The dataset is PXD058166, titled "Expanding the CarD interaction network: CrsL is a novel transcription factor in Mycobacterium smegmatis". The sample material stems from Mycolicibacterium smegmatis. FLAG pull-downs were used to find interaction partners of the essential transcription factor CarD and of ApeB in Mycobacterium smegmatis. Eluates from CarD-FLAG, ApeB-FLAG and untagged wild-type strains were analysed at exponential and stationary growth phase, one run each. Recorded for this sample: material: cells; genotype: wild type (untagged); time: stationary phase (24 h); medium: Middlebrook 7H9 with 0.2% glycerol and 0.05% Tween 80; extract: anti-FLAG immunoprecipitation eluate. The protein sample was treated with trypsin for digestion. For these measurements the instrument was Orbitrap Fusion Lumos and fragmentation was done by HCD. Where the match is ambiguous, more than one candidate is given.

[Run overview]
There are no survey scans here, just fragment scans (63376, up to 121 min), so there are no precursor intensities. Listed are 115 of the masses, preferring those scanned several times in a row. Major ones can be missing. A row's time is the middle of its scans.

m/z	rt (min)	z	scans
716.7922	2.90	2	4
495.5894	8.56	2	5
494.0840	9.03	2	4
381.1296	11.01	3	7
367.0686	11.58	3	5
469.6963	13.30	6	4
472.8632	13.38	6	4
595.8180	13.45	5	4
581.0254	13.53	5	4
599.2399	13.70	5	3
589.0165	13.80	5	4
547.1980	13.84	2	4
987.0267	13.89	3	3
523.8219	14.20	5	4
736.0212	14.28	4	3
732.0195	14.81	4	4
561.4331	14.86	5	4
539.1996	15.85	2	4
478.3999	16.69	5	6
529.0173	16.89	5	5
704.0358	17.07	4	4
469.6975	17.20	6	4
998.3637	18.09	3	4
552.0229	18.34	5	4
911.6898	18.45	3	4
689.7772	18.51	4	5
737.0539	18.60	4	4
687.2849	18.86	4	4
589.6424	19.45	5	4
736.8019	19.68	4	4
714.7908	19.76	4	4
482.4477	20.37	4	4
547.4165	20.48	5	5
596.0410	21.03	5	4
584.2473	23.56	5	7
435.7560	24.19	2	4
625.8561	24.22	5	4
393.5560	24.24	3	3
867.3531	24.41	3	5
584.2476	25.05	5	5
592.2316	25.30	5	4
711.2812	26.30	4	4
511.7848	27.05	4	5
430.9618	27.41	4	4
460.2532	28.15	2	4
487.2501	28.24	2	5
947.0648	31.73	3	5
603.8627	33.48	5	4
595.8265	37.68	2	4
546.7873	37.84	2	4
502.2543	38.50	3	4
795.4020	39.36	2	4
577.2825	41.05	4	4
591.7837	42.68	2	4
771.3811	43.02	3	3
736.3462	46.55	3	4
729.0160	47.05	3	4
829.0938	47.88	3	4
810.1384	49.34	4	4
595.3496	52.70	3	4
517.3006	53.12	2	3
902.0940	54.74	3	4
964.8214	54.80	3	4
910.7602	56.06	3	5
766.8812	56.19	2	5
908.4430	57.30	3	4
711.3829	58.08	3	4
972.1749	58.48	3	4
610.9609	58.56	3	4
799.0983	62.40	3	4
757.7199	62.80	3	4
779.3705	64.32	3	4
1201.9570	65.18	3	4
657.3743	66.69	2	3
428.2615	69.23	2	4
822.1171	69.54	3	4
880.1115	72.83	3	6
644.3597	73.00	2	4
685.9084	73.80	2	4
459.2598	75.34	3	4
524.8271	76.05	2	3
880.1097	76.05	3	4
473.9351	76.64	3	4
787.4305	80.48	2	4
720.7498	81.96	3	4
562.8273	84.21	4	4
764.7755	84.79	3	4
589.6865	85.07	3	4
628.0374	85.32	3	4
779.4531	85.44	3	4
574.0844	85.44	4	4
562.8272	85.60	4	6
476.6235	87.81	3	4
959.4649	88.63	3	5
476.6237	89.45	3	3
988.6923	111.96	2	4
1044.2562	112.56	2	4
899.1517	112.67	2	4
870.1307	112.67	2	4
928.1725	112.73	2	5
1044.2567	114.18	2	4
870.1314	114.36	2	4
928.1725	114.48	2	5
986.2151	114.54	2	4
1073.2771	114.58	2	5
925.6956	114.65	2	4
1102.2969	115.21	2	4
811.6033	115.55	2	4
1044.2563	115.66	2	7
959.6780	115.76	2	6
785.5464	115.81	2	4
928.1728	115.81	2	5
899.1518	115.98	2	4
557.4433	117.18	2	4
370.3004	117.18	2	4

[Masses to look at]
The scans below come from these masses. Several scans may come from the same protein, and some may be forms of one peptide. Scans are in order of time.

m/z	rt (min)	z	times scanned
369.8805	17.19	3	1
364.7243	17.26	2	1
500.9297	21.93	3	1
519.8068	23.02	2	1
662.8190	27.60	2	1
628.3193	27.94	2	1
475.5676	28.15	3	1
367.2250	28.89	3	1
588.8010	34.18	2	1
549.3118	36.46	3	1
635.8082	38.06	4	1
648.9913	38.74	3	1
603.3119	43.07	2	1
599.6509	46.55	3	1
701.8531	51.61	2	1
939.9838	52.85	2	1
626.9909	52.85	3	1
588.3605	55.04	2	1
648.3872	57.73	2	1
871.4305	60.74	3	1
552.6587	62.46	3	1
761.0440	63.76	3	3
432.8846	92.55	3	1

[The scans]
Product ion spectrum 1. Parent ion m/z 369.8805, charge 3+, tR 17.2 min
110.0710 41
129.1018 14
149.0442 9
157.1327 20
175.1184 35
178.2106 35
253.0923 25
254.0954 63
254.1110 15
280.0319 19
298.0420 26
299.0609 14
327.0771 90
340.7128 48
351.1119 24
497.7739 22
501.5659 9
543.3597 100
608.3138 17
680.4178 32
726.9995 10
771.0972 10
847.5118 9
Leading candidate: LADQHGLVVR, 90%
From: histidine kinase (MSMEI_1598, I7G4G6)
Peak labels:
ion	m/z
y5	543.3597
y6(2+)	340.7128
Imm-H	110.0710
y1	175.1184
y6	680.4178
y9(2+)	497.7739
a2	157.1327

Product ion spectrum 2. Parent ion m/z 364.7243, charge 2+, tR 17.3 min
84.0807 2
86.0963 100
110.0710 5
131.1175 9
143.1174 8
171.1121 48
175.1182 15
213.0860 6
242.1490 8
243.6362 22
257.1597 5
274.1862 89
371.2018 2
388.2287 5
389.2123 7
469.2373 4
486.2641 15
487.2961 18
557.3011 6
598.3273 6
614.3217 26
Leading candidate: AVAVAAAR, 50% / AVALAQR, 25%
From: YhaN AAA domain-containing protein (MSMEG_5002, A0R266), if the peptide is right
Peak labels under the best match:
ion	m/z
b2	171.1121
y5	487.2961
y1	175.1182
a2	143.1174
b3	242.1490
y4	388.2287
y4-NH3	371.2018

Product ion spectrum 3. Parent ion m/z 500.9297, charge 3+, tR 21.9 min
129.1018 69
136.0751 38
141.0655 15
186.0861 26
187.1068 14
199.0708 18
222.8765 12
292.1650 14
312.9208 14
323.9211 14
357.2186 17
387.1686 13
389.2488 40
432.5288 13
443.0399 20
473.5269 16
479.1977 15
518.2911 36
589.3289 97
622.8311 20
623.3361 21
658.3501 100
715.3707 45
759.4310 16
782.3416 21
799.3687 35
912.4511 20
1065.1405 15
Leading candidate: ANAERAEGIAETIR, 99%
From: Short-chain dehydrogenase/reductase SDR (MSMEI_0515, I7G1Z1)
Peak labels:
ion	m/z
y12(2+)	658.3501
y5	589.3289
y13(2+)	715.3707
y3	389.2488
y4	518.2911
b8	799.3687
b2	186.0861
b8-NH3	782.3416
y11(2+) 13C	623.3361
b9	912.4511
y11(2+)	622.8311
y7	759.4310

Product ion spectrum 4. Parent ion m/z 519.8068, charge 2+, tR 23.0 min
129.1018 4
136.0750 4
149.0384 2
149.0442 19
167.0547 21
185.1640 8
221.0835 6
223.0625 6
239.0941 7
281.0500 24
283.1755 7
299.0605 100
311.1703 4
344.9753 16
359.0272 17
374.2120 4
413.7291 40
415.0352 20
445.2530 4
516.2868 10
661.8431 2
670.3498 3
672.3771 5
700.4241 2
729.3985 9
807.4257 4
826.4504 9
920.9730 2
Leading candidate: LVPGGVAAAAGR, 99%
From: histidine kinase (MSMEI_1598, I7G4G6)
Peak labels:
ion	m/z
y10(2+)	413.7291
y6	516.2868
y10	826.4504
y9	729.3985
a2	185.1640
y8	672.3771
internal VPGG	311.1703
y4	374.2120
y5	445.2530

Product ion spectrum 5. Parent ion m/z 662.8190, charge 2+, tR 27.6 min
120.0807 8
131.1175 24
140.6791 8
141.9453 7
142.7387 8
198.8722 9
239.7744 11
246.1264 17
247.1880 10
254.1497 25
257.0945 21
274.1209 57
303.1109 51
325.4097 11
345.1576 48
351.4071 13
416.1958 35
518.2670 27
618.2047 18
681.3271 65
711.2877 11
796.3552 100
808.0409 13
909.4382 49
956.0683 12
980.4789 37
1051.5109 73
Leading candidate: IC[+57.0215]AAIDYGSAGAR, 99%
From: Uncharacterized protein (MSMEG_2820, A0QW60)
Peak labels:
ion	m/z
y8	796.3552
y11	1051.5109
y7	681.3271
b2	274.1209
internal C[+57.0215]AA	303.1109
y9	909.4382
b3	345.1576
y10	980.4789
b4	416.1958
y6	518.2670
a2	246.1264

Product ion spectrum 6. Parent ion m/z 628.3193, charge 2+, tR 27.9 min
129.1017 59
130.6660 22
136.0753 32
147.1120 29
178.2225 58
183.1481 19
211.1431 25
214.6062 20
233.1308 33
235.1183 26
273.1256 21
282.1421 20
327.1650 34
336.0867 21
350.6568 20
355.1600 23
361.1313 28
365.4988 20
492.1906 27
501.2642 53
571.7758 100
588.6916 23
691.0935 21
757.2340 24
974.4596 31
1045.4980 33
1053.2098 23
Leading candidate: IPAGEWTPEQK, 99%
From: Uncharacterized protein (MSMEG_2820, A0QW60)
Peak labels:
ion	m/z
y10(2+)	571.7758
y1-H2O	129.1017
y4	501.2642
y9	1045.4980
y8	974.4596
y1	147.1120
b2	211.1431
internal PEQ	355.1600
a2	183.1481

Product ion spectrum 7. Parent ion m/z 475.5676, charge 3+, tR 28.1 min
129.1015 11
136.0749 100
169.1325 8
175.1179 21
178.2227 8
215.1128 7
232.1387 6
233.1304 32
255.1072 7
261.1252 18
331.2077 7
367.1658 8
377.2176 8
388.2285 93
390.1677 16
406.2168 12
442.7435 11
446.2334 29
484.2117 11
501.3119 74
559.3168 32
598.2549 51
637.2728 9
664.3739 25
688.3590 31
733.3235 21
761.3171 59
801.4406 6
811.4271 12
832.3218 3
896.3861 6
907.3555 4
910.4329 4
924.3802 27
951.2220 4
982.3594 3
Leading candidate: DRPDNYYIGVGR, 99%
From: Sodium:solute symporter (MSMEG_3689, A0QYK4)
Peak labels:
ion	m/z
Imm-Y	136.0749
y4	388.2285
y5	501.3119
b6	761.3171
b5	598.2549
b7	924.3802
y6	664.3739
a6	733.3235
y1	175.1179
b4	484.2117
y3	331.2077
b2-NH3	255.1072
y2-NH3	215.1128
a7	896.3861
y2	232.1387
b7-NH3	907.3555

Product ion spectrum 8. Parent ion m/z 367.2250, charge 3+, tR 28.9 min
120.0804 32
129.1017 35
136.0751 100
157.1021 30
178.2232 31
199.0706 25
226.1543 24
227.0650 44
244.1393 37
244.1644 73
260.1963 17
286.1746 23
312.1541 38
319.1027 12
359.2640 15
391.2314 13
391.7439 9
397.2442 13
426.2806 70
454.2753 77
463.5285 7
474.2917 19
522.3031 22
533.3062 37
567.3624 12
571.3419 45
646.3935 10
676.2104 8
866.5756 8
Leading candidate: RSPIIAAFPK, 99%
From: Sodium:solute symporter (MSMEG_3689, A0QYK4)
Peak labels:
ion	m/z
b4	454.2753
y2	244.1644
a4	426.2806
y5	533.3062
b2	244.1393
y1-H2O	129.1017
Imm-F	120.0804
y2-H2O	226.1543
y3	391.2314
b5	567.3624
y6	646.3935

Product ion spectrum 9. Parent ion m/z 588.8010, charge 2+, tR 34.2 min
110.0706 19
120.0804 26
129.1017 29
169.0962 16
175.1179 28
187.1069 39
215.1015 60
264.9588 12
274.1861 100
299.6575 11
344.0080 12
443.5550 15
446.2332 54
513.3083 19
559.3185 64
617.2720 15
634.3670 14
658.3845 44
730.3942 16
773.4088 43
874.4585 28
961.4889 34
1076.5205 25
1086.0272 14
Leading candidate: VDSTDVLGDVR selected as M+1, 99%
From: histidine kinase (MSMEI_1598, I7G4G6)
Peak labels:
ion	m/z
y2	274.1861
y5	559.3185
b2	215.1015
y4	446.2332
y6	658.3845
y7	773.4088
a2	187.1069
y9	961.4889
y1	175.1179
y8	874.4585
y10	1076.5205
b6	617.2720

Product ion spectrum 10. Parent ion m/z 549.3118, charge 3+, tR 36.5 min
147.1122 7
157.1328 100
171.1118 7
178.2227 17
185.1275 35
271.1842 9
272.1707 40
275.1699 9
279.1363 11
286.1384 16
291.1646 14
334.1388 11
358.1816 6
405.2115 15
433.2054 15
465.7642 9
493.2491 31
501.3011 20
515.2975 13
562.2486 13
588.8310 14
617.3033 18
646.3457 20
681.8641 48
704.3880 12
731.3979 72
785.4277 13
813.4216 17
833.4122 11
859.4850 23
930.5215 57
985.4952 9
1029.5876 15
Leading candidate: AIVADFVATKEPIGSK, 99%
From: Heat-inducible transcription repressor HrcA (hrcA, A0R0T9)
Peak labels:
ion	m/z
a2	157.1328
y14(2+)	731.3979
y9	930.5215
y13(2+)	681.8641
b2	185.1275
y8	859.4850
y12(2+)	646.3457
y5	501.3011
internal VAD	286.1384
y10	1029.5876
internal VADF	433.2054
y11(2+)	588.8310
y3	291.1646
y10(2+)	515.2975
internal ADF	334.1388
y9(2+)	465.7642
internal VA	171.1118
y1	147.1122

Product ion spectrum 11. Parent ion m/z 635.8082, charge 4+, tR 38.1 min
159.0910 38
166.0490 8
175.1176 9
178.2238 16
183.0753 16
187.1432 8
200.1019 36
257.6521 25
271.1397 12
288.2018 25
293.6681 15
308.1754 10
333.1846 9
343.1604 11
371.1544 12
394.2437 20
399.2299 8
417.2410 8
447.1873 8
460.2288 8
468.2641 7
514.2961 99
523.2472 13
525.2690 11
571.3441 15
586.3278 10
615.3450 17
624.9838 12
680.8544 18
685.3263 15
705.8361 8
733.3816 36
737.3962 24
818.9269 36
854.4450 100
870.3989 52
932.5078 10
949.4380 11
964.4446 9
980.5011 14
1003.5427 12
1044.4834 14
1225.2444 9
Leading candidate: TNAGWDKRDPEVPASDWTPEIR, 90%
From: Uncharacterized protein (MSMEG_2820, A0QW60)
Peak labels:
ion	m/z
y4	514.2961
b16(2+)	870.3989
Imm-W	159.0910
y4(2+)	257.6521
y2	288.2018
y5	615.3450
b12(2+)	685.3263
b9	1044.4834
internal PASD	371.1544
y5(2+)	308.1754
y1	175.1176
y3	417.2410
y3-H2O	399.2299

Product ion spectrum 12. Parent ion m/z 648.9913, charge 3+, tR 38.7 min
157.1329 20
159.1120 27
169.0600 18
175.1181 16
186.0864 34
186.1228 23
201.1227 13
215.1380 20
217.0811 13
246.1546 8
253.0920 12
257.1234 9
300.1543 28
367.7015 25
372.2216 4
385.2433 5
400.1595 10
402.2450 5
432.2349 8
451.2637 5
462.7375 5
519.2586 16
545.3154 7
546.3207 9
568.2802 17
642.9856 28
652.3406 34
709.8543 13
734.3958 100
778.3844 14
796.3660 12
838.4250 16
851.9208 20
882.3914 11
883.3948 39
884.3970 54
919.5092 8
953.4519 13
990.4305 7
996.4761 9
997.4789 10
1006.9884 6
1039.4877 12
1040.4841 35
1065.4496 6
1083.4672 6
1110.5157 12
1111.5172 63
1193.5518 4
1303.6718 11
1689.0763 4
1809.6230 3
Leading candidate: EIFHDPESAGKPWYLR, 99%
From: Sodium:solute symporter (MSMEG_3689, A0QYK4)
Peak labels:
ion	m/z
y5	734.3958
y11(2+)	652.3406
p-H2O(3+)	642.9856
y5(2+)	367.7015
a2	215.1380
y14(2+)	851.9208
y14(3+)	568.2802
y13(3+)	519.2586
y1	175.1181
y13(2+)	778.3844
y12(2+)	709.8543
y11	1303.6718
internal FHD	400.1595
y7	919.5092
b10	1083.4672
b10-H2O	1065.4496
y3	451.2637
b11-H2O	1193.5518
Likely co-fragmented peptide: GQASDYELWAR/2 at m/z 648.30, with b2 186.0864, y2 246.1546, b3 257.1234, y3 432.2349, y4 545.3154, y9 1110.5157

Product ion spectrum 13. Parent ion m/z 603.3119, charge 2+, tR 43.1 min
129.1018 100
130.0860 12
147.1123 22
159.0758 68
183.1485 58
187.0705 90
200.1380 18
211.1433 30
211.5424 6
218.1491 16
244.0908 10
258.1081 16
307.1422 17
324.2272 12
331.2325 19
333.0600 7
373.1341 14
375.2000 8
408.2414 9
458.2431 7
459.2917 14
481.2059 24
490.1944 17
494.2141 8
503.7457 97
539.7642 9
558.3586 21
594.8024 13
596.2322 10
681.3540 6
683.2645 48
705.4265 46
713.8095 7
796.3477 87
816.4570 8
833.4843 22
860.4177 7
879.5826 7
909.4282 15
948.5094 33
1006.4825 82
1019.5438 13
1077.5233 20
Leading candidate: DAADQFVQLAK, 99%
From: Uncharacterized protein (MSMEG_2820, A0QW60)
Peak labels:
ion	m/z
y1-H2O	129.1018
b2	187.0705
a2	159.0758
y6	705.4265
y8	948.5094
y1	147.1123
y7	833.4843
y5	558.3586
y3	331.2325
y2-H2O	200.1380
y2	218.1491
b3	258.1081
y4	459.2917
b4	373.1341
y9	1019.5438
y1-NH3	130.0860
internal QFV	375.2000
y7-NH3	816.4570

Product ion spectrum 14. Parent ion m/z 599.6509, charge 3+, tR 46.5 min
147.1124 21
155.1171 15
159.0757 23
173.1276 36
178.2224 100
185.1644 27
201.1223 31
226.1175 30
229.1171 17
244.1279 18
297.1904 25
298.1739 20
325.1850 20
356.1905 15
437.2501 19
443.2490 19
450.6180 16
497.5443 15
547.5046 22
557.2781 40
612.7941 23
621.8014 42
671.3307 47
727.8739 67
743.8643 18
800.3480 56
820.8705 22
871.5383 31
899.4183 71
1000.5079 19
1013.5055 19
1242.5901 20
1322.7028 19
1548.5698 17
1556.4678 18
Leading candidate: AATVLVETLVEHTEER, 90%
From: Heat-inducible transcription repressor HrcA (hrcA, A0R0T9)
Peak labels:
ion	m/z
y7	899.4183
y12(2+)	727.8739
y6	800.3480
y11(2+)	671.3307
y10(2+)	621.8014
y9(2+)	557.2781
internal TV-CO	173.1276
internal TV	201.1223
b3-H2O	226.1175
y10-H2O(2+)	612.7941
y10	1242.5901
b4-H2O	325.1850
internal LVET	443.2490
b3	244.1279
internal VE	229.1171

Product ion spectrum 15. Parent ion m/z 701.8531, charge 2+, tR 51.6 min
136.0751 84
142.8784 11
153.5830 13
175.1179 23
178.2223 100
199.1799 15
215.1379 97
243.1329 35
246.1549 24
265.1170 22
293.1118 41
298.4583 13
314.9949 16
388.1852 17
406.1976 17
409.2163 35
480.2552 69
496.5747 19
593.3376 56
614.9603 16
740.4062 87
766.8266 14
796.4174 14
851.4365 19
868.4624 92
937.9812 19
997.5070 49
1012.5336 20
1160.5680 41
Leading candidate: EIYEQFIAYAR, 99%
From: Uncharacterized protein (MSMEG_2820, A0QW60)
Peak labels:
ion	m/z
a2	215.1379
y7	868.4624
y6	740.4062
Imm-Y	136.0751
y4	480.2552
y5	593.3376
y8	997.5070
y9	1160.5680
internal YE	293.1118
y3	409.2163
b2	243.1329
y2	246.1549
y1	175.1179
internal YE-CO	265.1170
y7-NH3	851.4365
b3-H2O	388.1852
b3	406.1976

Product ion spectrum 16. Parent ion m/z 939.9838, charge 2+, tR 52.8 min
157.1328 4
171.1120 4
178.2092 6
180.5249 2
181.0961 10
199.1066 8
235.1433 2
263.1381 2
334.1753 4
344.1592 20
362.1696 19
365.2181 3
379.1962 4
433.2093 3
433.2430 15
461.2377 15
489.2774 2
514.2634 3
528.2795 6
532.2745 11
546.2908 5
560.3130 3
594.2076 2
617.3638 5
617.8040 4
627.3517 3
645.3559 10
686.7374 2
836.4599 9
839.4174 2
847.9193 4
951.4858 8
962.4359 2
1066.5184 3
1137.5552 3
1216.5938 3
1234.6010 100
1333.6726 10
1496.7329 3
Leading candidate: ALPTYVPADDYLAGVSAR, 99%
From: Uncharacterized protein (MSMEG_2820, A0QW60)
Peak labels:
ion	m/z
y12	1234.6010
internal PTY-H2O	344.1592
internal PTY	362.1696
internal PTYV	461.2377
internal PT-H2O	181.0961
b6	645.3559
y13	1333.6726
y8	836.4599
y9	951.4858
internal PT	199.1066
b5-H2O	528.2795
a6	617.3638
b5	546.2908
y12(2+)	617.8040
internal PT-CO	171.1120
a2	157.1328
y16(2+)	847.9193
y14	1496.7329
y12-H2O	1216.5938
y10	1066.5184
b4-H2O	365.2181
y11	1137.5552
y6	560.3130
b6-H2O	627.3517
y5	489.2774
internal YV	263.1381
internal YV-CO	235.1433

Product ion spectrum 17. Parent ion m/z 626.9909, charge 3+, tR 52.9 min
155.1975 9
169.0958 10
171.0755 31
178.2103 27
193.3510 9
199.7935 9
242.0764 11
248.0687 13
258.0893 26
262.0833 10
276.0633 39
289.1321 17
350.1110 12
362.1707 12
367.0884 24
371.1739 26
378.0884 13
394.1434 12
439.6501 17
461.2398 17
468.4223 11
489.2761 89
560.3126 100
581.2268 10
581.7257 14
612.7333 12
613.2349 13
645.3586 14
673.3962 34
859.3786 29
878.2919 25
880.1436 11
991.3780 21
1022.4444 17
The same neutral mass as scan 16, in a different charge state and at about the same time. Recurring here: scan 16's b6, y5 and y6.
Leading candidate: ALPTYVPADDYLAGVSAR, 60%
From: Uncharacterized protein (MSMEG_2820, A0QW60), if the peptide is right
Peak labels:
ion	m/z
y6	560.3126
y5	489.2761
y7	673.3962
internal PTYV	461.2398
b6	645.3586
internal PTY	362.1707

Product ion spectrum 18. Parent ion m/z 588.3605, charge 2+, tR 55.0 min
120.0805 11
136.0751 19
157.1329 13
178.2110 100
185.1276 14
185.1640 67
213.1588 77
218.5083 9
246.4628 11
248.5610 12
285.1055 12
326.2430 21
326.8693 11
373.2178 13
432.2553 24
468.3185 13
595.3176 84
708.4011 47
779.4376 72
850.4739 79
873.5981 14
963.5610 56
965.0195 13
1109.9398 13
Leading candidate: VLLAAIYGSLR, 99%
From: SnoaL-like domain-containing protein (MSMEI_3273, I7G978)
Peak labels:
ion	m/z
y5	595.3176
y8	850.4739
b2	213.1588
y7	779.4376
a2	185.1640
y9	963.5610
y6	708.4011
y4	432.2553
b3	326.2430
Imm-Y	136.0751
internal LA	185.1276
b5	468.3185
internal LA-CO	157.1329

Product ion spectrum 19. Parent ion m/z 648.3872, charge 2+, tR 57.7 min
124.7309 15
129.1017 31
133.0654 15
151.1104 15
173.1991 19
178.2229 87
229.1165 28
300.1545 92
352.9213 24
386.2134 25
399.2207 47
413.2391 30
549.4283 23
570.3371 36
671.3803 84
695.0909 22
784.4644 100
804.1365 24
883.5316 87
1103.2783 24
Leading candidate: LDALVLTALGGPR, 99%
From: Short-chain dehydrogenase/reductase SDR (MSMEI_0515, I7G1Z1)
Peak labels:
ion	m/z
y8	784.4644
b3	300.1545
y9	883.5316
y7	671.3803
internal DALV	399.2207
y6	570.3371
b4	413.2391
b2	229.1165
y4	386.2134

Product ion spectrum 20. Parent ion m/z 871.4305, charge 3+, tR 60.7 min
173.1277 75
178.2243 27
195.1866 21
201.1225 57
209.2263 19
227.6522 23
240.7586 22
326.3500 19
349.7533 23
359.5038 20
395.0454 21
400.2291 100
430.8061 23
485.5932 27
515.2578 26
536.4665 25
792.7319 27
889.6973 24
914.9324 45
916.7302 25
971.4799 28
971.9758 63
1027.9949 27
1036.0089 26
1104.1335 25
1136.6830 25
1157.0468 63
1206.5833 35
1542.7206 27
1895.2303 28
Leading candidate: SLVDQQLSLIDELERNEDDPQR, 90%
From: histidine kinase (MSMEI_1598, I7G4G6)
Peak labels:
ion	m/z
y3	400.2291
a2	173.1277
y19(2+)	1157.0468
y16(2+) 13C	971.9758
b2	201.1225
y15(2+)	914.9324
y20(2+)	1206.5833
y16(2+)	971.4799
y4	515.2578

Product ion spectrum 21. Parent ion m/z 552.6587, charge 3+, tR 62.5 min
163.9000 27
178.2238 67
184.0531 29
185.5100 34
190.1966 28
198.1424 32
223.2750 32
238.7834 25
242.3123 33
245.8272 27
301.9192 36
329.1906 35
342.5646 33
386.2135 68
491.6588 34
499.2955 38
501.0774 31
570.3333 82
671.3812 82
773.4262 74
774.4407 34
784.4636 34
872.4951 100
Against scan 19, this peptide measures about 360.19 Da heavier. Shared peaks include scan 19's y4, y6, y7 and y8. Shifted by that mass: that scan's b4 to 773.4262 (b7 here).
Leading candidate: FGRLDALVLTALGGPR, 90%
From: Short-chain dehydrogenase/reductase SDR (MSMEI_0515, I7G1Z1)
Peak labels:
ion	m/z
b8	872.4951
y6	570.3333
y7	671.3812
b7	773.4262
y4	386.2135
y5	499.2955
y3	329.1906
y8	784.4636

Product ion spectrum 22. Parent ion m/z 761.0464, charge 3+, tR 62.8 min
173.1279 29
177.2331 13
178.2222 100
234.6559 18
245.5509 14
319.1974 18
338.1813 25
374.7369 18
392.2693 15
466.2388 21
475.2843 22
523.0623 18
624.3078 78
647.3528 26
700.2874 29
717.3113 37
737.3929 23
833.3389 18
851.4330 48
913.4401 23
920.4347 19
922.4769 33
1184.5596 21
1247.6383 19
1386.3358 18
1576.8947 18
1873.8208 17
Leading candidate: SLGNSSGNPVLADFANLSAQYR, 90%
From: Uncharacterized protein (MSMEG_2820, A0QW60)
Peak labels:
ion	m/z
y5	624.3078
y7	851.4330
b8	717.3113
y8	922.4769
b8-NH3	700.2874
a2	173.1279
y2	338.1813
b10	913.4401
y6	737.3929
y3	466.2388
y10	1184.5596

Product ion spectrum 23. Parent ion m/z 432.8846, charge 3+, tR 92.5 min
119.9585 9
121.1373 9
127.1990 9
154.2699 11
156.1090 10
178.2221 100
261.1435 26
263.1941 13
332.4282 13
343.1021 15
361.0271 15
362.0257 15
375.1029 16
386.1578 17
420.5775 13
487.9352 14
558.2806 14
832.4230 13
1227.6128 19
Leading candidate: not identified

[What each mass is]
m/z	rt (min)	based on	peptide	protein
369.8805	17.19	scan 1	LADQHGLVVR	histidine kinase (I7G4G6)
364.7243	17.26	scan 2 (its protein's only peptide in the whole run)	AVAVAAAR (uncertain)	YhaN AAA domain-containing protein (A0R266), if the peptide is right (rests on one peptide)
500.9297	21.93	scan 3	ANAERAEGIAETIR	Short-chain dehydrogenase/reductase SDR (I7G1Z1)
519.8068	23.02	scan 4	LVPGGVAAAAGR	histidine kinase (I7G4G6)
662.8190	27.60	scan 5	IC[+57.0215]AAIDYGSAGAR	Uncharacterized protein (A0QW60)
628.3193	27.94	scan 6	IPAGEWTPEQK	Uncharacterized protein (A0QW60)
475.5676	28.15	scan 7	DRPDNYYIGVGR	Sodium:solute symporter (A0QYK4)
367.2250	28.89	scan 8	RSPIIAAFPK	Sodium:solute symporter (A0QYK4)
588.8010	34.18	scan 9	VDSTDVLGDVR selected as M+1	histidine kinase (I7G4G6)
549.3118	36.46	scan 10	AIVADFVATKEPIGSK	hrcA
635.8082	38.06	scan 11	TNAGWDKRDPEVPASDWTPEIR	Uncharacterized protein (A0QW60)
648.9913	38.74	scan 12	EIFHDPESAGKPWYLR	Sodium:solute symporter (A0QYK4)
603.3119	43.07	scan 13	DAADQFVQLAK	Uncharacterized protein (A0QW60)
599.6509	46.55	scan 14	AATVLVETLVEHTEER	hrcA
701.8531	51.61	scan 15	EIYEQFIAYAR	Uncharacterized protein (A0QW60)
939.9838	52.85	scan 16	ALPTYVPADDYLAGVSAR	Uncharacterized protein (A0QW60)
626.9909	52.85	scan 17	ALPTYVPADDYLAGVSAR (uncertain)	Uncharacterized protein (A0QW60), if the peptide is right
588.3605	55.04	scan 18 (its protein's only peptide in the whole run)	VLLAAIYGSLR	SnoaL-like domain-containing protein (I7G978) (rests on one peptide)
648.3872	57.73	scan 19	LDALVLTALGGPR	Short-chain dehydrogenase/reductase SDR (I7G1Z1)
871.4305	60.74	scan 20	SLVDQQLSLIDELERNEDDPQR	histidine kinase (I7G4G6)
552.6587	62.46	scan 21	FGRLDALVLTALGGPR	Short-chain dehydrogenase/reductase SDR (I7G1Z1)
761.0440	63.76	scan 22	SLGNSSGNPVLADFANLSAQYR	Uncharacterized protein (A0QW60)
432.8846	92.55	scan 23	no label	-

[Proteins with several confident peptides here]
- Scans 1, 4, 9 and 20: 4 peptides of histidine kinase (MSMEI_1598, I7G4G6). These scans cover residues 196-206, 499-520, 672-681 and 948-959 of its 1038 residues.
- Scans 3, 19 and 21: 3 peptides of Short-chain dehydrogenase/reductase SDR (MSMEI_0515, I7G1Z1). These scans cover residues 40-53 and 83-98 of its 233 residues.
- Scans 5, 6, 11, 13, 15, 16 and 22: 7 peptides of Uncharacterized protein (MSMEG_2820, A0QW60). These scans cover residues 141-162, 174-184, 193-203, 233-245, 302-312, 331-352 and 358-375 of its 389 residues. Scan 17 may belong here too.
- Scans 7, 8 and 12: 3 peptides of Sodium:solute symporter (MSMEG_3689, A0QYK4). These scans cover residues 304-313, 402-413 and 541-556 of its 576 residues.
- Scans 10 and 14: 2 peptides of Heat-inducible transcription repressor HrcA (hrcA, A0R0T9). These scans cover residues 14-29 and 218-233 of its 343 residues.